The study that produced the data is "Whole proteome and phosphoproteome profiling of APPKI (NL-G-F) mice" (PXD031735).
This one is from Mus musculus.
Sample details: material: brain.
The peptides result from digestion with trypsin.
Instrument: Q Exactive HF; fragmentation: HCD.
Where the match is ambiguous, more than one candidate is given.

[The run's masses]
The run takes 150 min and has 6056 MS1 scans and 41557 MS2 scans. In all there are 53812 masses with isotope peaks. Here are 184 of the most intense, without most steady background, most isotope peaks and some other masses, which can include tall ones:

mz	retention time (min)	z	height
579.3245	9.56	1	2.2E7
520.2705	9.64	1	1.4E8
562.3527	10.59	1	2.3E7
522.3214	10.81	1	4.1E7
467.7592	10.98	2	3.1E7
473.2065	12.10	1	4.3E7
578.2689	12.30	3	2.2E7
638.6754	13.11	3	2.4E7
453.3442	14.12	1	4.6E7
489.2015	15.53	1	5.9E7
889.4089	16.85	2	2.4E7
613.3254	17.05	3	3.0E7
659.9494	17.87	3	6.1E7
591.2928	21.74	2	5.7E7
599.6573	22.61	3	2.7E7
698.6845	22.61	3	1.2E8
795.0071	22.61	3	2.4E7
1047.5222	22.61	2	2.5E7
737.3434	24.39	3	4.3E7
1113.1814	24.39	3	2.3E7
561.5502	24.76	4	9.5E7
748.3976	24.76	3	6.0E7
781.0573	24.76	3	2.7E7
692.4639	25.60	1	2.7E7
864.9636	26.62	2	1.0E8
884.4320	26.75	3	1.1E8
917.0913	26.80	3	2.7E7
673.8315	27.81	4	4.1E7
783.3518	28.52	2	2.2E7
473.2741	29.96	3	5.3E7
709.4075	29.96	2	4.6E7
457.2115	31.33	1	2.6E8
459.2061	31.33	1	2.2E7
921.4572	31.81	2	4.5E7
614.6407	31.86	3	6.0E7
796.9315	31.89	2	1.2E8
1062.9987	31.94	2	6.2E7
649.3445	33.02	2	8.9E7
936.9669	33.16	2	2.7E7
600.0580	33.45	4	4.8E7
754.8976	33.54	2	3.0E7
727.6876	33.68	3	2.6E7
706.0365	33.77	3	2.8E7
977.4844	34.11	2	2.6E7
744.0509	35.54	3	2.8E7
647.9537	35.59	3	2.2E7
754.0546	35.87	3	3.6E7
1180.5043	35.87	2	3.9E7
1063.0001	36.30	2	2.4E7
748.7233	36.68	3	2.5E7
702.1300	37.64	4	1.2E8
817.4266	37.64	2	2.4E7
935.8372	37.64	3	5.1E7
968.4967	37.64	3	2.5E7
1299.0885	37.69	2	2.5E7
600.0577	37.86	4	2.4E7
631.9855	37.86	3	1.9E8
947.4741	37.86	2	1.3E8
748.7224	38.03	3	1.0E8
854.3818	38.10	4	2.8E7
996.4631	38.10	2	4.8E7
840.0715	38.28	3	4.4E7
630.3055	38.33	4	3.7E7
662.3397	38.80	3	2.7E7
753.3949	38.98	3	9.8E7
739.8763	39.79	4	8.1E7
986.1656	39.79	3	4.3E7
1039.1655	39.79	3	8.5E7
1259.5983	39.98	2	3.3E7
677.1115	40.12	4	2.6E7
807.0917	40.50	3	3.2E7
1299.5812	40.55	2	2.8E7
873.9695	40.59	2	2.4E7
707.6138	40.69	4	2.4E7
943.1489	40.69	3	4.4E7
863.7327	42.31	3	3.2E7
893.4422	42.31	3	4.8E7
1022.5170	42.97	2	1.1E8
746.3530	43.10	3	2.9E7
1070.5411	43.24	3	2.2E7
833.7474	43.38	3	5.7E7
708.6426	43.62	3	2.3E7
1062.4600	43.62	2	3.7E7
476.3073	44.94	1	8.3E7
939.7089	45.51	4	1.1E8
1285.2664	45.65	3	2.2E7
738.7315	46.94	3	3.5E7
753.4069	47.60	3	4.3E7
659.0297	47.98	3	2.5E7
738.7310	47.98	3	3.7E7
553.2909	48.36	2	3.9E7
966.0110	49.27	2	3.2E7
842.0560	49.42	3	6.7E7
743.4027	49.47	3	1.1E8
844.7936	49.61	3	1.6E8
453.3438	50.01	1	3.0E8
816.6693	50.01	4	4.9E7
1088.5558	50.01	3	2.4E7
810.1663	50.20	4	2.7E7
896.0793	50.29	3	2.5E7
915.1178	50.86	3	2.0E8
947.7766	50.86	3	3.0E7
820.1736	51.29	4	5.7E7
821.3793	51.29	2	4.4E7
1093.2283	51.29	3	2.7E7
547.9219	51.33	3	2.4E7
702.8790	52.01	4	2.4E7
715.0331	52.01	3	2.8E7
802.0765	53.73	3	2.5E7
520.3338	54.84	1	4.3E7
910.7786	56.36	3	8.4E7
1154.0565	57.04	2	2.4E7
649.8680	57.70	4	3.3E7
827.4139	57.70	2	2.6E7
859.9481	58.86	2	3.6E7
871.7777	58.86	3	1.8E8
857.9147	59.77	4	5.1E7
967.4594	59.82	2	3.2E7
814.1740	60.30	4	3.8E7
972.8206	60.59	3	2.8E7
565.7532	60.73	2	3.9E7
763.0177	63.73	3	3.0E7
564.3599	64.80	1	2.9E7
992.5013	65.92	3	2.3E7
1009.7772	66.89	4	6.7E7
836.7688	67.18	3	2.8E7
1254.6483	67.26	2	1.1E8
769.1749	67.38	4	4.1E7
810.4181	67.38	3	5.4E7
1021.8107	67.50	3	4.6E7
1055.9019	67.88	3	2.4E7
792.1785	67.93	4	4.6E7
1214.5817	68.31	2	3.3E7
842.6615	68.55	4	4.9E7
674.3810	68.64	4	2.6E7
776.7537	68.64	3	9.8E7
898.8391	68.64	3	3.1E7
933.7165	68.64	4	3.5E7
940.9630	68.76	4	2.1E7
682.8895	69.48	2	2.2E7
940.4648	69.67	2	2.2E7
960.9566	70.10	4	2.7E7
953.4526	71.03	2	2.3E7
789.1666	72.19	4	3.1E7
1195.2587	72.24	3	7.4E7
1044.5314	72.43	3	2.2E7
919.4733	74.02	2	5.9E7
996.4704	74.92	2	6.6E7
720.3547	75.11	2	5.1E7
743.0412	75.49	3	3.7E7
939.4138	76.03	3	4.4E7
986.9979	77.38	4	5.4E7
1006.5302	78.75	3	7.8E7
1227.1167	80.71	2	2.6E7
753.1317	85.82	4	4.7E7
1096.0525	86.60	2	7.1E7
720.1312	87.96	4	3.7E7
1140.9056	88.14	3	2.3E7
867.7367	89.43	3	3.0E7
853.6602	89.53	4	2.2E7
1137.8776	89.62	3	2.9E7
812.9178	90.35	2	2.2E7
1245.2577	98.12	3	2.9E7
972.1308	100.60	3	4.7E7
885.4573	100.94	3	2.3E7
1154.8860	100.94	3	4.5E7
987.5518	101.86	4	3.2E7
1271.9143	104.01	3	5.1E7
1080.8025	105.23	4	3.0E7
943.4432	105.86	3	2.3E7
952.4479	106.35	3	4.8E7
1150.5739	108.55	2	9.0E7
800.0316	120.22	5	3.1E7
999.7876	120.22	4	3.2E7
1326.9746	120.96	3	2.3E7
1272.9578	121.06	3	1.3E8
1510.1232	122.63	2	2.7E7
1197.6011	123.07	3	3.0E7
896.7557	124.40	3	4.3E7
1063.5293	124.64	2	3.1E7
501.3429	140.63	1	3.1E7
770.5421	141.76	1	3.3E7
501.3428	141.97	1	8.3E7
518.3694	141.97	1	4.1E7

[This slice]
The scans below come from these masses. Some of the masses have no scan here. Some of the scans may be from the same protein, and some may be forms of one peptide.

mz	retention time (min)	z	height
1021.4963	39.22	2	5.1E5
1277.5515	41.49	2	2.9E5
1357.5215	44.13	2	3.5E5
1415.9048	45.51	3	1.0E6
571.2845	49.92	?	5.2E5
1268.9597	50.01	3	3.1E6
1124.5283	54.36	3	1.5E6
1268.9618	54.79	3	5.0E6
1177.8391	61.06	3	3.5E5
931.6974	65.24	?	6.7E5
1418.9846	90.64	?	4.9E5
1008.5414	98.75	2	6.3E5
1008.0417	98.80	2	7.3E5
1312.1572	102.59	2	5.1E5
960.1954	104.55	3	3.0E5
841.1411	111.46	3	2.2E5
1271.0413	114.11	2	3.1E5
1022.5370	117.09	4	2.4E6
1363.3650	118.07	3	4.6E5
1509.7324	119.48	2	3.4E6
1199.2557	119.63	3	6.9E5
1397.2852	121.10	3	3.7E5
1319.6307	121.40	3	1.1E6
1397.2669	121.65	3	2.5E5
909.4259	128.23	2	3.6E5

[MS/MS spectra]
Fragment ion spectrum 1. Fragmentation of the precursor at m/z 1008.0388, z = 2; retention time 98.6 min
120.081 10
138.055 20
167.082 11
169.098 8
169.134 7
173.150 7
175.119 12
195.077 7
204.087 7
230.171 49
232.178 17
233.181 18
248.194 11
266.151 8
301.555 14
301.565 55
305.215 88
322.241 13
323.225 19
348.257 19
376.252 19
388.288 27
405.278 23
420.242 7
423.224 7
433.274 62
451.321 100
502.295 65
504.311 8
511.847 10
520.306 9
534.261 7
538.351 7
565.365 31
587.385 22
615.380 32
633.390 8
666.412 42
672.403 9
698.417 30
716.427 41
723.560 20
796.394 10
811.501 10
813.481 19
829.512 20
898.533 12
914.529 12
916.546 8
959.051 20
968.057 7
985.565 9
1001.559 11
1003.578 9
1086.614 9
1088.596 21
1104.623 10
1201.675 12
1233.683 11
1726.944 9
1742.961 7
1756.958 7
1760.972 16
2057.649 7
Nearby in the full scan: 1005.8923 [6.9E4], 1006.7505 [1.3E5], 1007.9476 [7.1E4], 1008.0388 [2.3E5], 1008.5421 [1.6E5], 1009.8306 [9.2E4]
Marked peaks: {"120.08": "Imm-F", "305.22": "whole tag", "405.28": "a(1)", "433.27": "b(1)", "451.32": "y(1)", "502.30": "b(2)-H3PO4", "565.37": "y(2)", "615.38": "b(3)-H3PO4", "666.41": "y(3)", "716.43": "b(4)-H3PO4", "796.39": "b(4)-H2O", "813.48": "y(4)", "829.51": "b(5)-H3PO4", "914.53": "y(5)", "916.55": "b(6)-H3PO4", "959.05": "p-H3PO4^2", "1001.56": "y(6)", "1003.58": "b(7)-H3PO4", "1088.60": "y(7)", "1104.62": "b(8)-H3PO4", "1201.68": "y(8)"}
Call: (tmtpro)-QS(ph)LTLSSTFTNK(tmtpro)
Probability: 70%
Next best: (tmtpro)-QSLT(ph)LSSTFTNK(tmtpro) (confidence 30%)
The peaks do not settle the modification site.

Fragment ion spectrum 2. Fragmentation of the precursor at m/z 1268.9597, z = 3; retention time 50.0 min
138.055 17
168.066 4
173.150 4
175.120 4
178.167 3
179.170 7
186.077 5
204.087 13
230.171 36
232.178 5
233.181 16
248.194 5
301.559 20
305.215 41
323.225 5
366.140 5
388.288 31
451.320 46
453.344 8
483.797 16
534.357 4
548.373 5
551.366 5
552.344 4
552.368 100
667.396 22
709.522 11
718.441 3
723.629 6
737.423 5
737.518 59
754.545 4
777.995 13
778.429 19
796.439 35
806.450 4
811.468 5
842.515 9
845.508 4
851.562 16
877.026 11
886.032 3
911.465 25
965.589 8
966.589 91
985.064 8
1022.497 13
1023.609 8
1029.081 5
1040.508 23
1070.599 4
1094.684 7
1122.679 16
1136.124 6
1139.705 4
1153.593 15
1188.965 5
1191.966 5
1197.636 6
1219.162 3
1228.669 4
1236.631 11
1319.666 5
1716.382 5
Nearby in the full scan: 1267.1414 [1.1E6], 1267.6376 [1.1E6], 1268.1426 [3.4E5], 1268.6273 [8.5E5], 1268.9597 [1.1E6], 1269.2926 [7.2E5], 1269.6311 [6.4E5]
Marked peaks: {"305.22": "whole tag", "451.32": "y(1)", "483.80": "b(3)^2", "534.36": "y(2)-H2O", "552.37": "y(2)", "667.40": "y(3)", "709.52": "a(1)", "718.44": "int(GVK(tmtpro)E)", "737.52": "b(1)", "778.00": "b(6)^2", "778.43": "y(4)-H2O", "796.44": "y(4)", "842.52": "b(7)^2", "851.56": "b(2)", "877.03": "b(8)-H3PO4^2", "911.47": "y(5)", "966.59": "b(3)", "985.06": "b(10)-H3PO4^2", "1022.50": "y(6)-H2O", "1023.61": "b(4)", "1040.51": "y(6)", "1094.68": "a(5)", "1122.68": "b(5)", "1136.12": "b(13)-H3PO4^2", "1153.59": "y(7)", "1236.63": "y(8)-H3PO4"}
Call: (tmtpro)-K(tmtpro)NDGVK(tmtpro)ES(ph)SESTNTT(ph)IEDEDTK(tmtpro) via the M+1 peak
Probability: 50%
Next best: (tmtpro)-K(tmtpro)NDGVK(tmtpro)ESS(ph)ESTNTT(ph)IEDEDTK(tmtpro) via the M+1 peak (confidence 25%); (tmtpro)-K(tmtpro)NDGVK(tmtpro)ES(ph)SESTNT(ph)TIEDEDTK(tmtpro) via the M+1 peak (confidence 10%)
The peaks do not settle the modification site.

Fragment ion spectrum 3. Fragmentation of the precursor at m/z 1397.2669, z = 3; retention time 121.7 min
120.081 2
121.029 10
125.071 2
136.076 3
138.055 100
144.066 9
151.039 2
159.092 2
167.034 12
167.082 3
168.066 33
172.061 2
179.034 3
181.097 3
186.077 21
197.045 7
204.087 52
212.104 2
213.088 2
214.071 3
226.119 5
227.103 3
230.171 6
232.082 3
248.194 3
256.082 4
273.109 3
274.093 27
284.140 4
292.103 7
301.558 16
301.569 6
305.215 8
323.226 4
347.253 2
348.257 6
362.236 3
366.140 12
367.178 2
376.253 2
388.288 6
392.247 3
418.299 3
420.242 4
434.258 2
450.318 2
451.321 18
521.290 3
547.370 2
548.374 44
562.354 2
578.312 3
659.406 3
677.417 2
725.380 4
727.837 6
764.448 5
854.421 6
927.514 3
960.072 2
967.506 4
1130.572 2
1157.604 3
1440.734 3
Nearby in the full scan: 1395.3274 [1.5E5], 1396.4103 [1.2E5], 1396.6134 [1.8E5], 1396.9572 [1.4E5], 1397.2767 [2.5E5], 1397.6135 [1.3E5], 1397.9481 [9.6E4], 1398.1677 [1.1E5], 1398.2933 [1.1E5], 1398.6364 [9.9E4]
Marked peaks: {"120.08": "Imm-F", "136.08": "Imm-Y", "159.09": "Imm-W", "305.22": "whole tag", "392.25": "b(1)", "451.32": "y(1)", "521.29": "b(2)", "548.37": "y(2)", "578.31": "b(3)", "659.41": "y(3)-H2O", "677.42": "y(3)", "725.38": "b(4)", "764.45": "y(4)", "854.42": "b(5)", "927.51": "y(5)", "967.51": "b(6)", "1130.57": "b(7)", "1157.60": "y(7)", "1440.73": "y(9)"}
Call: (tmtpro)-SEGFELYNNSAQN(deam)GS(ph)PES(ph)PQM(ox)PWTEYSEPK(tmtpro) via the M+1 peak
Probability: 55%
Next best: (tmtpro)-SEGFELYNN(deam)SAQNGS(ph)PES(ph)PQM(ox)PWTEYSEPK(tmtpro) via the M+1 peak (confidence 10%); (tmtpro)-SEGFELYN(deam)NSAQNGS(ph)PES(ph)PQM(ox)PWTEYSEPK(tmtpro) via the M+1 peak (confidence 10%)

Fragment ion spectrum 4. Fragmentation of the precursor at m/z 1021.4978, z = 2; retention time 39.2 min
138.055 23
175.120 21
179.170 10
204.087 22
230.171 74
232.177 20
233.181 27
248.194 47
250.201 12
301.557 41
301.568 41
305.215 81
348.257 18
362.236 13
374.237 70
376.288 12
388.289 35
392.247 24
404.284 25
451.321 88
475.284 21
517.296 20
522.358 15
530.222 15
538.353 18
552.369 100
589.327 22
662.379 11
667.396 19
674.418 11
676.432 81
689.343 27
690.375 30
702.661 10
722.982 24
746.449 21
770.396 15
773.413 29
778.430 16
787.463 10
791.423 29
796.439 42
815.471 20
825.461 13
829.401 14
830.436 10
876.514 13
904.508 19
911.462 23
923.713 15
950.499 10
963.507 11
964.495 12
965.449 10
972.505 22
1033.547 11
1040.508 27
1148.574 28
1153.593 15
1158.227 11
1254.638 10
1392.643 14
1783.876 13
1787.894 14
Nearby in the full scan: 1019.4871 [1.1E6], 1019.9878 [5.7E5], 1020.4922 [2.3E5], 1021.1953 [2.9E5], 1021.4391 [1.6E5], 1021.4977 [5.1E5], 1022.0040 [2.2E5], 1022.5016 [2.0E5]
Marked peaks: {"305.22": "whole tag", "392.25": "b(1)", "451.32": "y(1)", "475.28": "b(2)-H3PO4", "552.37": "y(2)", "589.33": "b(3)-H3PO4", "667.40": "y(3)", "690.38": "b(4)-H3PO4", "778.43": "y(4)-H2O", "791.42": "b(5)-H3PO4", "796.44": "y(4)", "904.51": "b(6)-H3PO4", "911.46": "y(5)", "972.51": "p-H3PO4^2", "1033.55": "b(7)-H3PO4", "1040.51": "y(6)", "1148.57": "b(8)-H3PO4", "1153.59": "y(7)", "1254.64": "y(8)", "1392.64": "b(10)-H3PO4"}
Call: (tmtpro)-ST(ph)NTTIEDEDTK(tmtpro)
Probability: 55%
Next best: (tmtpro)-S(ph)TNTTIEDEDTK(tmtpro) (confidence 25%); (tmtpro)-STNT(ph)TIEDEDTK(tmtpro) (confidence 15%)
The peaks do not settle the modification site.

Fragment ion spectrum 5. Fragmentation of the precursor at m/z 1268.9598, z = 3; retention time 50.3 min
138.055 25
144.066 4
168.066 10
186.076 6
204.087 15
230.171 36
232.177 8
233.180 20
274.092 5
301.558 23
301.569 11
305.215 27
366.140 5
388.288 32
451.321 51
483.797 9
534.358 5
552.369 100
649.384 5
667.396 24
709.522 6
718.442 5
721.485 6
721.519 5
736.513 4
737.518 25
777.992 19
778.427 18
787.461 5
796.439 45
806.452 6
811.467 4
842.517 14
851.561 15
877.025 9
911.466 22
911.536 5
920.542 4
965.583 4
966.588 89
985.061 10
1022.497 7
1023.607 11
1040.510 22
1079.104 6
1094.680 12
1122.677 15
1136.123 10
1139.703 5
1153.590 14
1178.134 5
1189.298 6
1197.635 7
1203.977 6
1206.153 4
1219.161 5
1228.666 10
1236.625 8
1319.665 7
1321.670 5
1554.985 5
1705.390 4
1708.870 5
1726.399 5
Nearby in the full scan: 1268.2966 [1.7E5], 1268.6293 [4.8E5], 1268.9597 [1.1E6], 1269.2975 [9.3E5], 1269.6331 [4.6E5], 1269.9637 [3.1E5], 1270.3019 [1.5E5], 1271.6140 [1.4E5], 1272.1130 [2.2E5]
Marked peaks: {"305.22": "whole tag", "451.32": "y(1)", "483.80": "b(3)^2", "534.36": "y(2)-H2O", "552.37": "y(2)", "649.38": "y(3)-H2O", "667.40": "y(3)", "709.52": "a(1)", "718.44": "int(GVK(tmtpro)E)", "737.52": "b(1)", "777.99": "b(6)^2", "778.43": "y(4)-H2O", "796.44": "y(4)", "842.52": "b(7)^2", "851.56": "b(2)", "877.03": "b(8)-H3PO4^2", "911.47": "y(5)", "920.54": "b(9)-H3PO4^2", "966.59": "b(3)", "985.06": "b(10)-H3PO4^2", "1022.50": "y(6)-H2O", "1023.61": "b(4)", "1040.51": "y(6)", "1079.10": "b(12)-H3PO4^2", "1094.68": "a(5)", "1122.68": "b(5)", "1136.12": "b(13)-H3PO4^2", "1153.59": "y(7)", "1236.63": "y(8)-H3PO4", "1554.99": "b(6)"}
Call: (tmtpro)-K(tmtpro)NDGVK(tmtpro)ES(ph)SESTNTT(ph)IEDEDTK(tmtpro) via the M+1 peak
Probability: 75%
Next best: (tmtpro)-K(tmtpro)NDGVK(tmtpro)ES(ph)SESTNT(ph)TIEDEDTK(tmtpro) via the M+1 peak (confidence 10%); (tmtpro)-K(tmtpro)NDGVK(tmtpro)ESS(ph)ESTNTT(ph)IEDEDTK(tmtpro) via the M+1 peak (confidence 10%)
The peaks do not settle the modification site.

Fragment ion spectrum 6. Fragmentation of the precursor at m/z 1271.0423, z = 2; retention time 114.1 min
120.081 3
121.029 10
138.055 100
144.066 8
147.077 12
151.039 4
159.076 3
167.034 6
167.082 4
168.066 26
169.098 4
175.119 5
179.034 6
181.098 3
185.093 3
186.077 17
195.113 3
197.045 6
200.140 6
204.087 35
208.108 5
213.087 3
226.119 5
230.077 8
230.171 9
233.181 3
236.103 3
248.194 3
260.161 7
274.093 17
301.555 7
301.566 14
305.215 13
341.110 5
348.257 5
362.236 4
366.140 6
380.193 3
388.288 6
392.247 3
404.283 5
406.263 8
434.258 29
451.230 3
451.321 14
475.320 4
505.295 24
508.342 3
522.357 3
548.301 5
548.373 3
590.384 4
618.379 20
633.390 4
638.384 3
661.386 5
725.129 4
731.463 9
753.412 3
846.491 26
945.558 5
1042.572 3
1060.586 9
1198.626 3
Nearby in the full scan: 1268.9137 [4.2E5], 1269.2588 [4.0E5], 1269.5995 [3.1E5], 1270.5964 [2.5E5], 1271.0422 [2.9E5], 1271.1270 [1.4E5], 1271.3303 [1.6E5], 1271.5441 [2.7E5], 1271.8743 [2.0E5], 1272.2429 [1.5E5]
Marked peaks: {"147.08": "y(1)", "260.16": "y(2)", "305.22": "whole tag", "406.26": "a(1)", "434.26": "b(1)", "505.30": "b(2)", "590.38": "a(3)", "618.38": "b(3)", "731.46": "b(4)", "846.49": "b(5)", "945.56": "b(6)", "1042.57": "b(7)-H2O", "1060.59": "b(7)"}
Call: (tmtpro)-EALLDVDS(ph)S(ph)PEGSGTEDNLQ via the M+1 peak
Probability: 35%
Next best: (tmtpro)-EALLDVDSS(ph)PEGS(ph)GTEDNLQ via the M+1 peak (confidence 25%); (tmtpro)-EALLDVDSS(ph)PEGSGT(ph)EDNLQ via the M+1 peak (confidence 20%); (tmtpro)-EALLDVDS(ph)SPEGS(ph)GTEDNLQ via the M+1 peak (confidence 5%)
The peaks do not settle the modification site.

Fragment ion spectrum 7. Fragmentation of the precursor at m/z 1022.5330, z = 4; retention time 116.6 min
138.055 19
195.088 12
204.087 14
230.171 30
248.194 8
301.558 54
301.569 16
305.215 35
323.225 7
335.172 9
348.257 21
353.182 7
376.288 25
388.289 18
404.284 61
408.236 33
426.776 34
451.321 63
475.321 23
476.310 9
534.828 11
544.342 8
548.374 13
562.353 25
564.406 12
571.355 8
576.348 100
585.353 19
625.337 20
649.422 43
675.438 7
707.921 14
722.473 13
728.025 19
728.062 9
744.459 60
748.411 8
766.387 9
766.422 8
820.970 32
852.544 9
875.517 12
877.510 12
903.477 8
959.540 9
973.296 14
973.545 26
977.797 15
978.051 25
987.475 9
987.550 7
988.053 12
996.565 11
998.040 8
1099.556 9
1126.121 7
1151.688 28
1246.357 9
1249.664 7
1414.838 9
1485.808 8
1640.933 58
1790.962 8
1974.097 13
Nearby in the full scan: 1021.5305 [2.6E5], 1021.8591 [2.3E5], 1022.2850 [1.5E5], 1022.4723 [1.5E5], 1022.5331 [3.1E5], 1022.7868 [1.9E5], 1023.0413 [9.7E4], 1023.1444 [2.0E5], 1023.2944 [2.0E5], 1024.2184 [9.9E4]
Marked peaks: {"195.09": "int(HG)", "305.22": "whole tag", "353.18": "int(PPAS)", "376.29": "a(1)", "404.28": "b(1)", "451.32": "y(1)", "475.32": "b(2)", "534.83": "b(8)-H3PO4^2", "544.34": "b(3)-H2O", "562.35": "b(3)", "625.34": "b(9)-H3PO4^2", "649.42": "y(3)", "675.44": "b(4)", "707.92": "y(10)^2", "744.46": "b(5)-H3PO4", "820.97": "y(12)^2", "875.52": "y(5)", "877.51": "y(13)^2", "987.55": "y(15)^2", "988.05": "y(15)^2 M+1", "1249.66": "b(9)-H3PO4", "1414.84": "y(10)", "1640.93": "y(12)", "1974.10": "y(15)"}
Call: (tmtpro)-VASLS(ph)PART(ph)PPASLYHGYLPENGVLRPEPTK(tmtpro) via the M+1 peak
Probability: 80%

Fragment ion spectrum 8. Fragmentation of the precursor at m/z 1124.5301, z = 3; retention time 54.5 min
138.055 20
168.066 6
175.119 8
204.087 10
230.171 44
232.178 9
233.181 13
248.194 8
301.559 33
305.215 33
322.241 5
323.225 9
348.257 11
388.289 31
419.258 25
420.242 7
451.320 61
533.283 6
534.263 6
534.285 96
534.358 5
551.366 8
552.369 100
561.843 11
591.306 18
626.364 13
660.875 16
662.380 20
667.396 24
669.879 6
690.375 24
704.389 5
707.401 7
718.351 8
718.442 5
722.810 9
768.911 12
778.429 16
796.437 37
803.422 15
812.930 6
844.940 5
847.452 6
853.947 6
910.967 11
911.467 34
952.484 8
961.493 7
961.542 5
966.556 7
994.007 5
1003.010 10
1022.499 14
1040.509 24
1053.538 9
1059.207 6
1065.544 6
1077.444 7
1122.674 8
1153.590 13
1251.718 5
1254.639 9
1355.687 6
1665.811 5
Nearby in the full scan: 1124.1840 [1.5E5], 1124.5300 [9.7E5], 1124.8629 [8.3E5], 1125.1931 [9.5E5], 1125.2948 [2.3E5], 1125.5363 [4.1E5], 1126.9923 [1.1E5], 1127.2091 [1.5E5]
Marked peaks: {"305.22": "whole tag", "419.26": "b(1)", "451.32": "y(1)", "534.29": "b(2)", "534.36": "y(2)-H2O", "552.37": "y(2)", "561.84": "b(5)^2", "591.31": "b(3)", "626.36": "b(6)^2", "660.88": "b(7)-H3PO4^2", "662.38": "a(4)", "667.40": "y(3)", "690.38": "b(4)", "704.39": "b(8)-H3PO4^2", "718.44": "int(GVK(tmtpro)E)", "768.91": "b(9)-H3PO4^2", "778.43": "y(4)-H2O", "796.44": "y(4)", "911.47": "y(5)", "1022.50": "y(6)-H2O", "1040.51": "y(6)", "1122.67": "b(5)", "1153.59": "y(7)", "1251.72": "b(6)", "1254.64": "y(8)", "1355.69": "y(9)"}
Call: (tmtpro)-NDGVK(tmtpro)ES(ph)SES(ph)TNTTIEDEDTK(tmtpro)
Probability: 40%
Next best: (tmtpro)-NDGVK(tmtpro)ES(ph)SEST(ph)NTTIEDEDTK(tmtpro) (confidence 25%); (tmtpro)-NDGVK(tmtpro)ESS(ph)ES(ph)TNTTIEDEDTK(tmtpro) (confidence 20%); (tmtpro)-NDGVK(tmtpro)ESS(ph)EST(ph)NTTIEDEDTK(tmtpro) (confidence 10%)
The peaks do not settle the modification site.

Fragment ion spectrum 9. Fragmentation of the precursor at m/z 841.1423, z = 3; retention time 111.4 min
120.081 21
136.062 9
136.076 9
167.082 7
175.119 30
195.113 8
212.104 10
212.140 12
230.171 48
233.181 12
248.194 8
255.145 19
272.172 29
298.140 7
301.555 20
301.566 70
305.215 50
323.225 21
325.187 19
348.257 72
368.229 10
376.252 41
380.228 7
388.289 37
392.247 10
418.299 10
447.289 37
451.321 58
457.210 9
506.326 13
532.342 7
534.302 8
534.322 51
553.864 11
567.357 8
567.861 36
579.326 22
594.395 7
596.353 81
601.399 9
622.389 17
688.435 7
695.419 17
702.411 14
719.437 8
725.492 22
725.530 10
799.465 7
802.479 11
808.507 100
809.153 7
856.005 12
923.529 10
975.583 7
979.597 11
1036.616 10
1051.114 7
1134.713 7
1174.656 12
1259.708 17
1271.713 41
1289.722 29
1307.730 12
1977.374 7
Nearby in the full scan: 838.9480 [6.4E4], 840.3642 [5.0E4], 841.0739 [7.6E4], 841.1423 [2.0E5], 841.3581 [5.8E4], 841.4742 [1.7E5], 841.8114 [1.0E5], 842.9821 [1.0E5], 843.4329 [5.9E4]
Marked peaks: {"175.12": "y(1)", "212.10": "int(PN)", "255.15": "y(2)-NH3", "272.17": "y(2)", "305.22": "whole tag", "325.19": "int(PNL)", "348.26": "a(1)", "368.23": "y(3)-NH3", "376.25": "b(1)", "447.29": "b(2)", "506.33": "a(3)", "534.32": "b(3)", "567.86": "b(6)^2", "579.33": "y(5)-NH3", "596.35": "y(5)", "601.40": "int(PAK(tmtpro))", "688.44": "int(SPAK(tmtpro))", "695.42": "y(6)", "702.41": "b(5)", "808.51": "y(7)", "923.53": "y(8)", "1036.62": "y(9)", "1134.71": "b(6)", "1289.72": "y(12)-H3PO4"}
Call: (tmtpro)-AASPAK(tmtpro)PSS(ph)LDLVPNLPR
Probability: 65%
Next best: (tmtpro)-AASPAK(tmtpro)PS(ph)SLDLVPNLPR (confidence 30%)
The peaks do not settle the modification site.

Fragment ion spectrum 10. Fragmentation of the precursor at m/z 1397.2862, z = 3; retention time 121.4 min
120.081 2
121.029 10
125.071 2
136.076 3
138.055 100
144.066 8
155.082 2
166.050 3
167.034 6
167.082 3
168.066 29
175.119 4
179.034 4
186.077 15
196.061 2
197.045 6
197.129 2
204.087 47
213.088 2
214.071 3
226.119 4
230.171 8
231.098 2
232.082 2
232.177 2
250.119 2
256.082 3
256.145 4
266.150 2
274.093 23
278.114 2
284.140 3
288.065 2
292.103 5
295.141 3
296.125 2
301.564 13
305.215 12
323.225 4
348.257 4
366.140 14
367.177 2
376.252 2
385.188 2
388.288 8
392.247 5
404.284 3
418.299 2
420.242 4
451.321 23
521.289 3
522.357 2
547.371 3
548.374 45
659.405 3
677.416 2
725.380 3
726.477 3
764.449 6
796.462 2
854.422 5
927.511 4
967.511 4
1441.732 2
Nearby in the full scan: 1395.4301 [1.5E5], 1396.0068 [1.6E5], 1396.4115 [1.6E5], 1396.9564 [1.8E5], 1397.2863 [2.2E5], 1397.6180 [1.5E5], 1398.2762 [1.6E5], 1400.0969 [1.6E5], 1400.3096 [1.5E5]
Marked peaks: {"120.08": "Imm-F", "136.08": "Imm-Y", "305.22": "whole tag", "367.18": "int(PWT-H2O)", "385.19": "int(PWT)", "392.25": "b(1)", "451.32": "y(1)", "521.29": "b(2)", "548.37": "y(2)", "659.41": "y(3)-H2O", "677.42": "y(3)", "725.38": "b(4)", "764.45": "y(4)", "854.42": "b(5)", "927.51": "y(5)", "967.51": "b(6)"}
Call: (tmtpro)-SEGFELYNNSAQNGS(ph)PES(ph)PQM(ox)PWTEYSEPK(tmtpro) via the M+2 peak
Probability: 20%
Next best: (tmtpro)-SEGFELYNNSAQNGS(ph)PESPQM(ox)PWT(ph)EYSEPK(tmtpro) via the M+2 peak (confidence 10%); (tmtpro)-SEGFELYNNSAQNGSPES(ph)PQM(ox)PWT(ph)EYSEPK(tmtpro) via the M+2 peak (confidence 10%); (tmtpro)-SEGFELY(ph)NNSAQNGSPES(ph)PQM(ox)PWTEYSEPK(tmtpro) via the M+2 peak (confidence 10%)
The peaks do not settle the modification site.

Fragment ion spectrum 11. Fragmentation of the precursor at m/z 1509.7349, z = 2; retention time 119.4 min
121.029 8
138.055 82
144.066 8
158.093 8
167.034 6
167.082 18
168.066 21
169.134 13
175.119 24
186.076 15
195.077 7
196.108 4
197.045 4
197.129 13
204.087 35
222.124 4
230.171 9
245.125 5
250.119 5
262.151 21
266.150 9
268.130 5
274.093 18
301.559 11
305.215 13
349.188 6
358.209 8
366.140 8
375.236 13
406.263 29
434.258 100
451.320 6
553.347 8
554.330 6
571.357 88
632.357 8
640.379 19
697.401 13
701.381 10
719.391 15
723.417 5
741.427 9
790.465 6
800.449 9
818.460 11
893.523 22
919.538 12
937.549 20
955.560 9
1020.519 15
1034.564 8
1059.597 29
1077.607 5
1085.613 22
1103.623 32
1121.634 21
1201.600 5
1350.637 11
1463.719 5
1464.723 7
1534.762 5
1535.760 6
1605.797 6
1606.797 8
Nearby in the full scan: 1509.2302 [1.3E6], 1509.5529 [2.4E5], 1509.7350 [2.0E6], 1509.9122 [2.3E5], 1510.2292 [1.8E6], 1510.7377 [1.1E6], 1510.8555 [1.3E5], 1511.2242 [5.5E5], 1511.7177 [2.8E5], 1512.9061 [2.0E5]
Marked peaks: {"158.09": "y(1)-NH3", "169.13": "int(PV-CO)", "175.12": "y(1)", "197.13": "int(PV)", "245.13": "y(2)-NH3", "262.15": "y(2)", "305.22": "whole tag", "358.21": "y(3)-NH3", "375.24": "y(3)", "406.26": "a(1)", "434.26": "b(1)", "553.35": "y(5)-H2O", "554.33": "y(5)-NH3", "571.36": "y(5)", "632.36": "b(3)", "640.38": "y(6)-H3PO4", "701.38": "b(4)-H2O", "719.39": "b(4)", "741.43": "y(7)-H3PO4", "790.47": "a(5)", "800.45": "b(5)-H2O", "818.46": "b(5)", "937.55": "y(9)-H3PO4", "1020.52": "b(7)", "1201.60": "y(11)-H3PO4", "1350.64": "b(10)", "1463.72": "b(11)", "1464.72": "b(11) M+1", "1534.76": "b(12)", "1535.76": "b(12) M+1", "1605.80": "b(13)", "1606.80": "b(13) M+1"}
Call: (tmtpro)-EPTSVSDSENIAAIPS(ph)PVTS(ph)PVLSR via the M+1 peak
Probability: 99%

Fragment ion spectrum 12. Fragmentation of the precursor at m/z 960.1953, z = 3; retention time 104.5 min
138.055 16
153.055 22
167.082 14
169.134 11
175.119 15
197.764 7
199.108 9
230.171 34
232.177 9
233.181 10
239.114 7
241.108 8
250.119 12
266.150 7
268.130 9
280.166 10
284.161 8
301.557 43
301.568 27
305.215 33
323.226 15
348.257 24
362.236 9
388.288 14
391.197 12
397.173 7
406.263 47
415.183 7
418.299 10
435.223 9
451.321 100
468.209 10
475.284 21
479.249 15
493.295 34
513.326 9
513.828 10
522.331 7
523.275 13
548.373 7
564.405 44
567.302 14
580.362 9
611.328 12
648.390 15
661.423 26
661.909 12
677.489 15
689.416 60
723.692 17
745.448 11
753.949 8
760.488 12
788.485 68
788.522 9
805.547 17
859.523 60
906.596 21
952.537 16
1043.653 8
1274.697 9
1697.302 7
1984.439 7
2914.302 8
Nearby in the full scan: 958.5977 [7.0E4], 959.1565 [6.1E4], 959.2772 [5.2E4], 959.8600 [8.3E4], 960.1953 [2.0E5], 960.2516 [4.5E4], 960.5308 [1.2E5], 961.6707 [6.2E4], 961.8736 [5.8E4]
Marked peaks: {"199.11": "int(PT)", "239.11": "int(HT)", "266.15": "int(SPV-H2O)", "284.16": "int(SPV)", "305.22": "whole tag", "406.26": "b(1)", "415.18": "int(PTSE)", "451.32": "y(1)", "475.28": "b(2)-H2O", "493.30": "b(2)", "513.33": "y(6)-H2O^2", "513.83": "y(6)-H2O^2 M+1", "522.33": "y(6)^2", "564.41": "y(2)", "661.42": "a(4)", "661.91": "y(9)-H3PO4^2", "677.49": "y(3)", "689.42": "b(4)", "753.95": "y(11)-H3PO4^2", "760.49": "a(5)", "788.49": "b(5)", "788.52": "y(4)-NH3", "805.55": "y(4)", "859.52": "b(6)", "906.60": "y(5)", "1043.65": "y(6)"}
Call: (tmtpro)-TSPVVAPTSEPSS(ph)PLHTQLLK(tmtpro) via the M+1 peak
Probability: 95%

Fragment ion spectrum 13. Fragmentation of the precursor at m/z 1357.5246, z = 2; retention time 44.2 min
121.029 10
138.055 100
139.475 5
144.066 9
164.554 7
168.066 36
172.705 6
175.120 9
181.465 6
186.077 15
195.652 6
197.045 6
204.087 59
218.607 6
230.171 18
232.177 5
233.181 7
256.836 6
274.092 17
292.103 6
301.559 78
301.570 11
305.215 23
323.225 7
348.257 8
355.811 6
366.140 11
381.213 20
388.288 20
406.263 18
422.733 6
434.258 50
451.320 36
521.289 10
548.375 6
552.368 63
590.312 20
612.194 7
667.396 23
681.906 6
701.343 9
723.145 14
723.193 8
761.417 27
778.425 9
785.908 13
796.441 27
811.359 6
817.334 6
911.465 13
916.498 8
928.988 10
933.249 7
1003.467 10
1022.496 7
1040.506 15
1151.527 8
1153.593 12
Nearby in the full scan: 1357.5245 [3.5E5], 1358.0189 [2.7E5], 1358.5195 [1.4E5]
Marked peaks: {"305.22": "whole tag", "406.26": "a(1)", "434.26": "b(1)", "451.32": "y(1)", "521.29": "b(2)", "552.37": "y(2)", "590.31": "b(3)-H3PO4", "667.40": "y(3)", "778.43": "y(4)-H2O", "796.44": "y(4)", "817.33": "b(4)", "911.47": "y(5)", "1022.50": "y(6)-H2O", "1040.51": "y(6)", "1153.59": "y(7)"}
Call: (tmtpro)-ESS(ph)ES(ph)T(ph)NT(ph)TIEDEDTK(tmtpro)
Probability: 35%
Next best: (tmtpro)-ESS(ph)ES(ph)TNT(ph)T(ph)IEDEDTK(tmtpro) (confidence 25%); (tmtpro)-ESS(ph)ES(ph)T(ph)NTT(ph)IEDEDTK(tmtpro) (confidence 20%); (tmtpro)-ESS(ph)EST(ph)NT(ph)T(ph)IEDEDTK(tmtpro) (confidence 15%)
The peaks do not settle the modification site.

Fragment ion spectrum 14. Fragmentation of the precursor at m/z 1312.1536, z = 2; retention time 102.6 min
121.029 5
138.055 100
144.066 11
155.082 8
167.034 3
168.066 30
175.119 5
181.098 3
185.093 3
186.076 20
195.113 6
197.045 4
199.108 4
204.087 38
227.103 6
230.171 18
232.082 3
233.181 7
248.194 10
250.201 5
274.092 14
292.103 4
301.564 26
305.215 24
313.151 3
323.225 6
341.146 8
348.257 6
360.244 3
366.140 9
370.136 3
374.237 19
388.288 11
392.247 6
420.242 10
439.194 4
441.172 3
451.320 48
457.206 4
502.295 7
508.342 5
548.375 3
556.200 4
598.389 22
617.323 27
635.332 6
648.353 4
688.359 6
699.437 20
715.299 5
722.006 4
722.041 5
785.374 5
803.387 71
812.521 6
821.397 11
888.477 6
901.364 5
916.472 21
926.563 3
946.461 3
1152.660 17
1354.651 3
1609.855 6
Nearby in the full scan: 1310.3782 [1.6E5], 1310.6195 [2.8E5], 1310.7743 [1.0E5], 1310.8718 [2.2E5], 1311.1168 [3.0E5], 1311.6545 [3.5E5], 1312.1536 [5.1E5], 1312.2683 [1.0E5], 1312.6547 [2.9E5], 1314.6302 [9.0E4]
Marked peaks: {"305.22": "whole tag", "313.15": "int(SGAP)", "341.15": "int(PEN)", "451.32": "y(1)", "457.21": "int(PGSSGA)", "502.30": "b(2)-H3PO4", "598.39": "y(2)", "617.32": "b(3)-H3PO4", "688.36": "b(4)-H3PO4", "699.44": "y(3)", "715.30": "b(3)", "803.39": "b(5)-H3PO4", "812.52": "y(4)", "901.36": "b(5)", "916.47": "b(6)-H3PO4", "926.56": "y(5)", "1152.66": "y(7)"}
Call: (tmtpro)-S(ph)QDADLPGSSGAPENLTFK(tmtpro) via the M+1 peak
Probability: 99%

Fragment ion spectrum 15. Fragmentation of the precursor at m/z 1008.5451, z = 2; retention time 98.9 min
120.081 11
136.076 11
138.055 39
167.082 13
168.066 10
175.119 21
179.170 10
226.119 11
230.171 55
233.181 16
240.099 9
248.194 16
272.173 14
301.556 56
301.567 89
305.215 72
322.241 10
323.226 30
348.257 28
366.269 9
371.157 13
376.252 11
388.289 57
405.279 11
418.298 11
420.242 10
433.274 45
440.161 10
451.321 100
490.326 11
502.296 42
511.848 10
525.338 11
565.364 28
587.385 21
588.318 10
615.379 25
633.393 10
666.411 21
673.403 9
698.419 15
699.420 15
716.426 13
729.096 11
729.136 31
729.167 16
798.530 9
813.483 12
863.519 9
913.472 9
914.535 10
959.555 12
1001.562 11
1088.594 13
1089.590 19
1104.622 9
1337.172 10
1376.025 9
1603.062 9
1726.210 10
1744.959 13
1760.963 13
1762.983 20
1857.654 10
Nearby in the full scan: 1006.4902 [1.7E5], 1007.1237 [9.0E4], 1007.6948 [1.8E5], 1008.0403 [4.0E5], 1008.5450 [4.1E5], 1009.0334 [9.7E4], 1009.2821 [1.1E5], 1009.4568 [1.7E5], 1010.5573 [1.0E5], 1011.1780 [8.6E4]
Marked peaks: {"120.08": "Imm-F", "305.22": "whole tag", "405.28": "a(1)", "433.27": "b(1)", "451.32": "y(1)", "502.30": "b(2)-H3PO4", "565.36": "y(2)", "615.38": "b(3)-H3PO4", "666.41": "y(3)", "716.43": "b(4)-H3PO4", "813.48": "y(4)", "914.54": "y(5)", "1001.56": "y(6)", "1088.59": "y(7)", "1089.59": "y(7) M+1", "1104.62": "b(8)-H3PO4"}
Call: (tmtpro)-QS(ph)LTLSSTFTNK(tmtpro) via the M+1 peak
Probability: 95%
Next best: (tmtpro)-QSLT(ph)LSSTFTNK(tmtpro) via the M+1 peak (confidence 5%)
The peaks do not settle the modification site.

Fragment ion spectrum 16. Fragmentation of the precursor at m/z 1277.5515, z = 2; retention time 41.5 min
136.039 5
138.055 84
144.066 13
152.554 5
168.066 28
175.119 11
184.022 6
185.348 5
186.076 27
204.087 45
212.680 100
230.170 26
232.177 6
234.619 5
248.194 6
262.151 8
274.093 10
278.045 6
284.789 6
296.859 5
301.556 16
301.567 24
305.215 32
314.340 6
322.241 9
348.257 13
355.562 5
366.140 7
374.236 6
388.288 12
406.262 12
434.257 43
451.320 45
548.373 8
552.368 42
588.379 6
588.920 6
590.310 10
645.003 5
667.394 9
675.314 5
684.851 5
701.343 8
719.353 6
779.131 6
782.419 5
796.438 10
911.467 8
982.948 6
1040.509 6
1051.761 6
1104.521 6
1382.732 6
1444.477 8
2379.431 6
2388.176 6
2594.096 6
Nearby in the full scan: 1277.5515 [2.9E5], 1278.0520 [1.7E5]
Marked peaks: {"305.22": "whole tag", "406.26": "a(1)", "434.26": "b(1)", "451.32": "y(1)", "552.37": "y(2)", "590.31": "b(3)-H3PO4", "667.39": "y(3)", "719.35": "b(4)-H3PO4", "796.44": "y(4)", "911.47": "y(5)", "1040.51": "y(6)"}
Call: (tmtpro)-ESS(ph)ES(ph)TNTTIEDEDTK(tmtpro)
Probability: 25%
Next best: (tmtpro)-ES(ph)SES(ph)TNTTIEDEDTK(tmtpro) (confidence 10%); (tmtpro)-ESS(ph)EST(ph)NTTIEDEDTK(tmtpro) (confidence 10%); (tmtpro)-ESS(ph)ESTNT(ph)TIEDEDTK(tmtpro) (confidence 5%)
The peaks do not settle the modification site.

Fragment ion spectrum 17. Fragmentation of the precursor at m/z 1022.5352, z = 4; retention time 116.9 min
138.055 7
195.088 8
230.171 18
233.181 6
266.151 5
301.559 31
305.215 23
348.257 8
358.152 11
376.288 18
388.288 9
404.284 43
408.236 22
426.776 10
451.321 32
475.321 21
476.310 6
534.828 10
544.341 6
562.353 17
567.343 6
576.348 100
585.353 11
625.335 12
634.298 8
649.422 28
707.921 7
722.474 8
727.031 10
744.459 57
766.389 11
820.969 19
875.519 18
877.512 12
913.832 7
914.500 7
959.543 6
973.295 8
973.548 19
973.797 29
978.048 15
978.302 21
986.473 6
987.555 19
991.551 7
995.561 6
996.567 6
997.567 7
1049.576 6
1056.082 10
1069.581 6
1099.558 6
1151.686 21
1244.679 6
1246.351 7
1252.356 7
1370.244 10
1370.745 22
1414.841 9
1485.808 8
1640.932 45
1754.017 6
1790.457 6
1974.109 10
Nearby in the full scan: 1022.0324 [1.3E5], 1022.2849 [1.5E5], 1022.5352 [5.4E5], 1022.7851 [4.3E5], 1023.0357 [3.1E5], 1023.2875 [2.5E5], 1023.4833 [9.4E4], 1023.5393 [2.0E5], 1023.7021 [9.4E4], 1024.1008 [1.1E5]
Marked peaks: {"195.09": "int(HG)", "266.15": "int(PPA)", "305.22": "whole tag", "358.15": "int(YHG)", "376.29": "a(1)", "404.28": "b(1)", "451.32": "y(1)", "475.32": "b(2)", "534.83": "b(8)-H3PO4^2", "544.34": "b(3)-H2O", "562.35": "b(3)", "625.34": "b(9)-H3PO4^2", "649.42": "y(3)", "707.92": "y(10)^2", "744.46": "b(5)-H3PO4", "820.97": "y(12)^2", "875.52": "y(5)", "877.51": "y(13)^2", "913.83": "y(22)^3", "987.56": "y(15)^2", "1056.08": "y(16)^2", "1370.24": "y(22)^2", "1370.75": "y(22)^2 M+1", "1414.84": "y(10)", "1640.93": "y(12)", "1754.02": "y(13)", "1974.11": "y(15)"}
Call: (tmtpro)-VASLS(ph)PART(ph)PPASLYHGYLPENGVLRPEPTK(tmtpro) via the M+1 peak
Probability: 85%

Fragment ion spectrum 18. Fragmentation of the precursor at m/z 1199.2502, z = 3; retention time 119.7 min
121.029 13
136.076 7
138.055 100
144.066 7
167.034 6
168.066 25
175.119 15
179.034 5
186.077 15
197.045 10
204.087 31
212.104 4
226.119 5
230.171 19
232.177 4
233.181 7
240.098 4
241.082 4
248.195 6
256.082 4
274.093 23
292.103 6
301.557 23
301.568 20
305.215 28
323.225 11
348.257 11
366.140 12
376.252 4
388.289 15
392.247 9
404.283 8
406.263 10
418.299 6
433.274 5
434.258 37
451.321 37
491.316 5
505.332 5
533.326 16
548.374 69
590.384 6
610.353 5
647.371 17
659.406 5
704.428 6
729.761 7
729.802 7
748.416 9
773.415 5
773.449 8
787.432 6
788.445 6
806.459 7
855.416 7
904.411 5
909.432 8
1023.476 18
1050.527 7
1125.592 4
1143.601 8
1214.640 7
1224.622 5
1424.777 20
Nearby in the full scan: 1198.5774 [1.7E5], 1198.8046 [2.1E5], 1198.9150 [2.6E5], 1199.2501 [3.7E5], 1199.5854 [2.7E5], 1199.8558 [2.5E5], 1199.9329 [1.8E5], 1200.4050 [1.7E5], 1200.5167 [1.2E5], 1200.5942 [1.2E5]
Marked peaks: {"305.22": "whole tag", "406.26": "a(1)", "434.26": "b(1)", "451.32": "y(1)", "505.33": "a(2)", "533.33": "b(2)", "548.37": "y(2)", "647.37": "b(3)", "659.41": "y(3)-H2O", "748.42": "b(4)", "788.45": "y(4)-H2O", "806.46": "y(4)", "909.43": "b(5)", "1023.48": "b(6)", "1050.53": "y(6)"}
Call: [+304.2071]-EVNTC[+58.0055]NPS[+79.9663]TITGTLSRLSLDEDEEPK[+304.2071] via the M+1 peak
Probability: 25%
Next best: [+304.2071]-EVNTC[+58.0055]NPST[+79.9663]ITGTLSRLSLDEDEEPK[+304.2071] via the M+1 peak (confidence 15%); [+304.2071]-EVNTC[+58.0055]NPSTITGTLSRLS[+79.9663]LDEDEEPK[+304.2071] via the M+1 peak (confidence 15%); [+304.2071]-EVNTC[+58.0055]NPSTITGTLS[+79.9663]RLSLDEDEEPK[+304.2071] via the M+1 peak (confidence 15%)
The peaks do not settle the modification site.

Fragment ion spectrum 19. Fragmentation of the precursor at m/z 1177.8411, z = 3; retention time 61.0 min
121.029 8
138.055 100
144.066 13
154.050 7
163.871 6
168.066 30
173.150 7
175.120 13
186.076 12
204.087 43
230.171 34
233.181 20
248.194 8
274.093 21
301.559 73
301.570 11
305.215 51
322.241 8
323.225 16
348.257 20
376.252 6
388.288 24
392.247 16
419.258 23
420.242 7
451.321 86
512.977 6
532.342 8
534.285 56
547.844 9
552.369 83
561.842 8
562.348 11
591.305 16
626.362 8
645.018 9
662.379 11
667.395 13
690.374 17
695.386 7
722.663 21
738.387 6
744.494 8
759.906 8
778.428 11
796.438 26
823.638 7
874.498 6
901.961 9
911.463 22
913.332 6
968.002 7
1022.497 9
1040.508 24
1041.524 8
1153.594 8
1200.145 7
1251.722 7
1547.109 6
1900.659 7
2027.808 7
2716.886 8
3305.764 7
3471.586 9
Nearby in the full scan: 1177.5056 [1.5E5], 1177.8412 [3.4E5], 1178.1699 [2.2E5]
Marked peaks: {"305.22": "whole tag", "419.26": "b(1)", "451.32": "y(1)", "534.29": "b(2)", "552.37": "y(2)", "561.84": "b(5)^2", "591.31": "b(3)", "626.36": "b(6)^2", "662.38": "a(4)", "667.40": "y(3)", "690.37": "b(4)", "778.43": "y(4)-H2O", "796.44": "y(4)", "911.46": "y(5)", "1022.50": "y(6)-H2O", "1040.51": "y(6)", "1153.59": "y(7)", "1251.72": "b(6)"}
Call: (tmtpro)-NDGVK(tmtpro)ES(ph)S(ph)ES(ph)T(ph)NTTIEDEDTK(tmtpro)
Probability: 10%
Next best: (tmtpro)-NDGVK(tmtpro)ES(ph)S(ph)ES(ph)TNT(ph)TIEDEDTK(tmtpro) (confidence 10%); (tmtpro)-NDGVK(tmtpro)ESS(ph)ES(ph)T(ph)NT(ph)TIEDEDTK(tmtpro) (confidence 10%); (tmtpro)-NDGVK(tmtpro)ES(ph)S(ph)EST(ph)NT(ph)TIEDEDTK(tmtpro) (confidence 5%)
The peaks do not settle the modification site.

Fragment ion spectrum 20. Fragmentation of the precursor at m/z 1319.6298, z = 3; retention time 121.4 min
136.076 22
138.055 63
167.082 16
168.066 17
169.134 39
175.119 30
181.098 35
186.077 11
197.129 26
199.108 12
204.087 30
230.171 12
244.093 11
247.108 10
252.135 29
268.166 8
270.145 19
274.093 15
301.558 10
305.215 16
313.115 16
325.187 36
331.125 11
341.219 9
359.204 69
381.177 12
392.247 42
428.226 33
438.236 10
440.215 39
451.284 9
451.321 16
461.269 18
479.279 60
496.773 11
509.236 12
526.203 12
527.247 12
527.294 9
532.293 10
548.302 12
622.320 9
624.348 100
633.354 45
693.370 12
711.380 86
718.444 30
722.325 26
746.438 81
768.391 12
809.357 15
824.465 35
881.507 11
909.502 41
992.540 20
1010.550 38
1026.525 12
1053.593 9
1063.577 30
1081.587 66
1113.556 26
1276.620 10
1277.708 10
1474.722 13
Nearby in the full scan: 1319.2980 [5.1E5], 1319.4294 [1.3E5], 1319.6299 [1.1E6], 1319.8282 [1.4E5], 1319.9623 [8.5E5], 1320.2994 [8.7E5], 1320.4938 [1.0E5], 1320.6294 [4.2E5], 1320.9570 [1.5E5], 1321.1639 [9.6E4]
Marked peaks: {"136.08": "Imm-Y", "169.13": "int(PV-CO)", "175.12": "y(1)", "181.10": "int(PT-H2O)", "197.13": "int(PV)", "199.11": "int(PT)", "244.09": "int(QD)", "252.14": "int(TAP-H2O)", "268.17": "int(PGL)", "270.15": "int(TAP)", "305.22": "whole tag", "313.12": "int(QDS-H2O)", "325.19": "int(PVQ)", "331.13": "int(QDS)", "359.20": "y(3)", "392.25": "b(1)", "428.23": "y(4)-H3PO4", "440.22": "int(PVQD)", "451.28": "a(2)", "461.27": "b(2)-H2O", "479.28": "b(2)", "526.20": "y(4)", "527.25": "int(PVQDS)", "527.29": "y(5)-H3PO4", "624.35": "y(6)-H3PO4", "633.35": "b(4)", "711.38": "y(7)-H3PO4", "718.44": "a(5)", "722.33": "y(6)", "746.44": "b(5)", "809.36": "y(7)", "824.47": "y(8)-H3PO4", "881.51": "a(6)", "909.50": "b(6)", "992.54": "b(7)-H2O", "1010.55": "b(7)", "1026.53": "y(10)-H3PO4", "1053.59": "a(8)", "1063.58": "b(8)-H2O", "1081.59": "b(8)", "1113.56": "y(11)-H3PO4", "1276.62": "y(12)-H3PO4", "1277.71": "b(10)", "1474.72": "y(14)-H3PO4"}
Call: (tmtpro)-SSPGLYTAPVQDSLQPTAVS(ph)PTYSSDISPVS(ph)PSR via the M+1 peak
Probability: 70%
Next best: (tmtpro)-SSPGLYTAPVQDS(ph)LQPTAVSPTYSSDISPVS(ph)PSR via the M+1 peak (confidence 20%); (tmtpro)-SSPGLYTAPVQDSLQPT(ph)AVSPTYSSDISPVS(ph)PSR via the M+1 peak (confidence 10%)
The peaks do not settle the modification site.

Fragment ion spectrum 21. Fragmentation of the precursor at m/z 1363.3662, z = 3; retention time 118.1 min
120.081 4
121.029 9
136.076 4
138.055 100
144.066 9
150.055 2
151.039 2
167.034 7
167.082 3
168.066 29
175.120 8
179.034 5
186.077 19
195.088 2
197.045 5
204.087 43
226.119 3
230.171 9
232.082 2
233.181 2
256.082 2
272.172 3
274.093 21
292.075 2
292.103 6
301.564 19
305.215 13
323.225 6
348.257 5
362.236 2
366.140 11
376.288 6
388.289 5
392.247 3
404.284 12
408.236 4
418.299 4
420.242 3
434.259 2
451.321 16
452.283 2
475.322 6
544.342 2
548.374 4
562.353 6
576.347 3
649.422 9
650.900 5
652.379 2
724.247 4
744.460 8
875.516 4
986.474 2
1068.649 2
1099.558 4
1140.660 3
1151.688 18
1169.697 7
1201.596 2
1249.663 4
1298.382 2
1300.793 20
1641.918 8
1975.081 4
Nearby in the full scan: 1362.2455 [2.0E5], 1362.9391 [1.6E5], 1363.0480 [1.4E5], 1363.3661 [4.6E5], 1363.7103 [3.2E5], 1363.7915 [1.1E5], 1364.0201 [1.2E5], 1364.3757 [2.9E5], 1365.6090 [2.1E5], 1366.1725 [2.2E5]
Marked peaks: {"136.08": "Imm-Y", "305.22": "whole tag", "376.29": "a(1)", "404.28": "b(1)", "451.32": "y(1)", "475.32": "b(2)", "544.34": "b(3)-H2O", "562.35": "b(3)", "649.42": "y(3)", "650.90": "y(9)^2", "744.46": "b(5)-H2O", "875.52": "y(5)", "1068.65": "b(8)-H2O", "1169.70": "b(9)-H3PO4", "1249.66": "b(9)-H2O", "1300.79": "y(9)", "1641.92": "y(12)", "1975.08": "y(15)"}
Call: (tmtpro)-VASLSPART(ph)PPAS(ph)LYHGYLPEN(deam)GVLRPEPTK(tmtpro) via the M+1 peak
Probability: 90%

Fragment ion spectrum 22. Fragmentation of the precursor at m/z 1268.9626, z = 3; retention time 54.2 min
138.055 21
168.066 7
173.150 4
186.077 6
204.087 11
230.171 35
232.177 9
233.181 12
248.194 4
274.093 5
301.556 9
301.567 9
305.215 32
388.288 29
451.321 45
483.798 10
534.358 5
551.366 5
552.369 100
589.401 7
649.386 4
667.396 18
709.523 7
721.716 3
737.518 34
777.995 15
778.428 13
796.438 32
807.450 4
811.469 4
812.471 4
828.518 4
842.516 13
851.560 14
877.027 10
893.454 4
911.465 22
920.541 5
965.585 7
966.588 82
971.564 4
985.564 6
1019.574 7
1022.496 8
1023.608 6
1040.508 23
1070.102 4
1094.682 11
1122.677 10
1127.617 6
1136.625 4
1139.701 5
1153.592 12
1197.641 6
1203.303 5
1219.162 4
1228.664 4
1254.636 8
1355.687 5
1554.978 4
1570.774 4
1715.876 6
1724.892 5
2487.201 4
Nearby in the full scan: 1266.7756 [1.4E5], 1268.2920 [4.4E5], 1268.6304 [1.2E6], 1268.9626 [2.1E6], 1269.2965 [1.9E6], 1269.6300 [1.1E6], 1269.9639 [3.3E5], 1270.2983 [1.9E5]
Marked peaks: {"305.22": "whole tag", "451.32": "y(1)", "483.80": "b(3)^2", "534.36": "y(2)-H2O", "552.37": "y(2)", "589.40": "int(GVK(tmtpro))", "649.39": "y(3)-H2O", "667.40": "y(3)", "709.52": "a(1)", "737.52": "b(1)", "778.00": "b(6)^2", "778.43": "y(4)-H2O", "796.44": "y(4)", "842.52": "b(7)^2", "851.56": "b(2)", "877.03": "b(8)-H3PO4^2", "893.45": "y(5)-H2O", "911.47": "y(5)", "920.54": "b(9)-H3PO4^2", "966.59": "b(3)", "1022.50": "y(6)-H2O", "1023.61": "b(4)", "1040.51": "y(6)", "1094.68": "a(5)", "1122.68": "b(5)", "1153.59": "y(7)", "1254.64": "y(8)", "1355.69": "y(9)", "1554.98": "b(6)", "1570.77": "y(11)"}
Call: (tmtpro)-K(tmtpro)NDGVK(tmtpro)ES(ph)SES(ph)TNTTIEDEDTK(tmtpro) via the M+1 peak
Probability: 75%
Next best: (tmtpro)-K(tmtpro)NDGVK(tmtpro)ES(ph)S(ph)ESTNTTIEDEDTK(tmtpro) via the M+1 peak (confidence 5%); (tmtpro)-K(tmtpro)NDGVK(tmtpro)ES(ph)SEST(ph)NTTIEDEDTK(tmtpro) via the M+1 peak (confidence 5%); (tmtpro)-K(tmtpro)NDGVK(tmtpro)ESS(ph)ES(ph)TNTTIEDEDTK(tmtpro) via the M+1 peak (confidence 5%)
The peaks do not settle the modification site.

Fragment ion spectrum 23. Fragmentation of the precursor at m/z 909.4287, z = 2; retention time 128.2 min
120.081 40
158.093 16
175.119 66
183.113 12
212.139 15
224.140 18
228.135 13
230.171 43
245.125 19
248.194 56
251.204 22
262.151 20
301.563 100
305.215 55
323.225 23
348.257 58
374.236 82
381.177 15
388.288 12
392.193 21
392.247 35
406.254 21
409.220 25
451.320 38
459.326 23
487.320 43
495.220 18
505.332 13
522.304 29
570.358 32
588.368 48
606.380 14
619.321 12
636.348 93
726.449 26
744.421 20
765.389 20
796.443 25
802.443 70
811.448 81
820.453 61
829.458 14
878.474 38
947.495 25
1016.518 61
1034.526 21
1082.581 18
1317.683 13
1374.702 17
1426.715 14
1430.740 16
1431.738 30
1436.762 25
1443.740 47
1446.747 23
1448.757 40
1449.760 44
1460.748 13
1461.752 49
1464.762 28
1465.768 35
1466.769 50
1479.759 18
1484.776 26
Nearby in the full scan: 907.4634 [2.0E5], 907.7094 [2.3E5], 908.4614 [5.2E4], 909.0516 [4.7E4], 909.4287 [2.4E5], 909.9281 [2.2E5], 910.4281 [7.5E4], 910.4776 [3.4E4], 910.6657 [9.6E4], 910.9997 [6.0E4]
Marked peaks: {"120.08": "Imm-F", "158.09": "y(1)-NH3", "175.12": "y(1)", "245.13": "y(2)-NH3", "262.15": "y(2)", "305.22": "whole tag", "392.19": "y(3)-NH3", "392.25": "b(1)", "409.22": "y(3)", "487.32": "b(2)-H2O", "505.33": "b(2)", "522.30": "y(4)", "588.37": "b(3)-H2O", "606.38": "b(3)", "619.32": "y(5)-NH3", "636.35": "y(5)", "765.39": "y(6)", "878.47": "y(7)", "947.50": "y(8)-H3PO4"}
Call: (tmtpro)-SLTS(ph)S(ph)LENIFSR
Probability: 60%
Next best: (tmtpro)-SLT(ph)SS(ph)LENIFSR (confidence 35%)
The peaks do not settle the modification site.

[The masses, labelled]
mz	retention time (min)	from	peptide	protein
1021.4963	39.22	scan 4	(tmtpro)-ST(ph)NTTIEDEDTK(tmtpro) (site uncertain)	Camk2a
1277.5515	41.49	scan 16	(tmtpro)-ESS(ph)ES(ph)TNTTIEDEDTK(tmtpro) (only a guess)	Camk2a, if the peptide is right
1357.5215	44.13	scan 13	(tmtpro)-ESS(ph)ES(ph)T(ph)NT(ph)TIEDEDTK(tmtpro) (site uncertain)	Camk2a
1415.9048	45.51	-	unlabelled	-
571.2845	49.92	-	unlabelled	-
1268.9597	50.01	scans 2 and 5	(tmtpro)-K(tmtpro)NDGVK(tmtpro)ES(ph)SESTNTT(ph)IEDEDTK(tmtpro) via the M+1 peak (site uncertain)	Camk2a
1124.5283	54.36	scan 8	(tmtpro)-NDGVK(tmtpro)ES(ph)SES(ph)TNTTIEDEDTK(tmtpro) (site uncertain)	Camk2a
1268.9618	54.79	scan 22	(tmtpro)-K(tmtpro)NDGVK(tmtpro)ES(ph)SES(ph)TNTTIEDEDTK(tmtpro) via the M+1 peak (site uncertain)	Camk2a
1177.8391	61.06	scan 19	(tmtpro)-NDGVK(tmtpro)ES(ph)S(ph)ES(ph)T(ph)NTTIEDEDTK(tmtpro) (only a guess)	Camk2a, if the peptide is right
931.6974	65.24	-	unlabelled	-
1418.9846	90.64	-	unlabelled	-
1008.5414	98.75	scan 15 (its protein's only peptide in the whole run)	(tmtpro)-QS(ph)LTLSSTFTNK(tmtpro) via the M+1 peak (site uncertain)	Slc5a7 (rests on one peptide)
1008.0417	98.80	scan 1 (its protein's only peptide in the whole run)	(tmtpro)-QS(ph)LTLSSTFTNK(tmtpro) (site uncertain)	Slc5a7 (rests on one peptide)
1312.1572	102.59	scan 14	(tmtpro)-S(ph)QDADLPGSSGAPENLTFK(tmtpro) via the M+1 peak	Afdn
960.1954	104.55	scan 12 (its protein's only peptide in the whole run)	(tmtpro)-TSPVVAPTSEPSS(ph)PLHTQLLK(tmtpro) via the M+1 peak	Srgap2 (rests on one peptide)
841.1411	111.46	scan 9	(tmtpro)-AASPAK(tmtpro)PSS(ph)LDLVPNLPR (site uncertain)	Synpo
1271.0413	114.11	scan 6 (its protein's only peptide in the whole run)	(tmtpro)-EALLDVDS(ph)S(ph)PEGSGTEDNLQ via the M+1 peak (site uncertain)	Slc5a7 (rests on one peptide)
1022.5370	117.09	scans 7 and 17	(tmtpro)-VASLS(ph)PART(ph)PPASLYHGYLPENGVLRPEPTK(tmtpro) via the M+1 peak	Synpo
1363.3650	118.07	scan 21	(tmtpro)-VASLSPART(ph)PPAS(ph)LYHGYLPEN(deam)GVLRPEPTK(tmtpro) via the M+1 peak	Synpo
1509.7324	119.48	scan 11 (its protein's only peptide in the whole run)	(tmtpro)-EPTSVSDSENIAAIPS(ph)PVTS(ph)PVLSR via the M+1 peak	Ddhd1 (rests on one peptide)
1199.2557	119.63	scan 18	[+304.2071]-EVNTC[+58.0055]NPS[+79.9663]TITGTLSRLSLDEDEEPK[+304.2071] via the M+1 peak (only a guess)	Adgrb2, if the peptide is right
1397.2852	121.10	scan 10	(tmtpro)-SEGFELYNNSAQNGS(ph)PES(ph)PQM(ox)PWTEYSEPK(tmtpro) via the M+2 peak (only a guess)	Afdn, if the peptide is right
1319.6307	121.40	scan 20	(tmtpro)-SSPGLYTAPVQDSLQPTAVS(ph)PTYSSDISPVS(ph)PSR via the M+1 peak (site uncertain)	Synpo
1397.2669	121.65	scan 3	(tmtpro)-SEGFELYNNSAQN(deam)GS(ph)PES(ph)PQM(ox)PWTEYSEPK(tmtpro) via the M+1 peak (uncertain)	Afdn, if the peptide is right
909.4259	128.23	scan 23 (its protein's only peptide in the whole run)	(tmtpro)-SLTS(ph)S(ph)LENIFSR (site uncertain)	Tbc1d4 (rests on one peptide)

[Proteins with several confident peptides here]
- Scans 1, 6 and 15: 2 peptides of High affinity choline transporter 1 (Slc5a7, Q8BGY9). These scans cover residues 549-580 of its 580 residues.
- Scans 2, 4, 5, 8, 13 and 22: 4 peptides of Calcium/calmodulin-dependent protein kinase type II subunit alpha (Camk2a, P11798). These scans cover residues 323-344 of its 478 residues. Scans 16 and 19 may belong here too.
- Scans 9, 17, 20 and 21: 3 peptides of Synaptopodin (Synpo, Q8CC35). These scans cover residues 761-791, 831-848 and 863-896 of its 929 residues. Scan 7 may belong here too.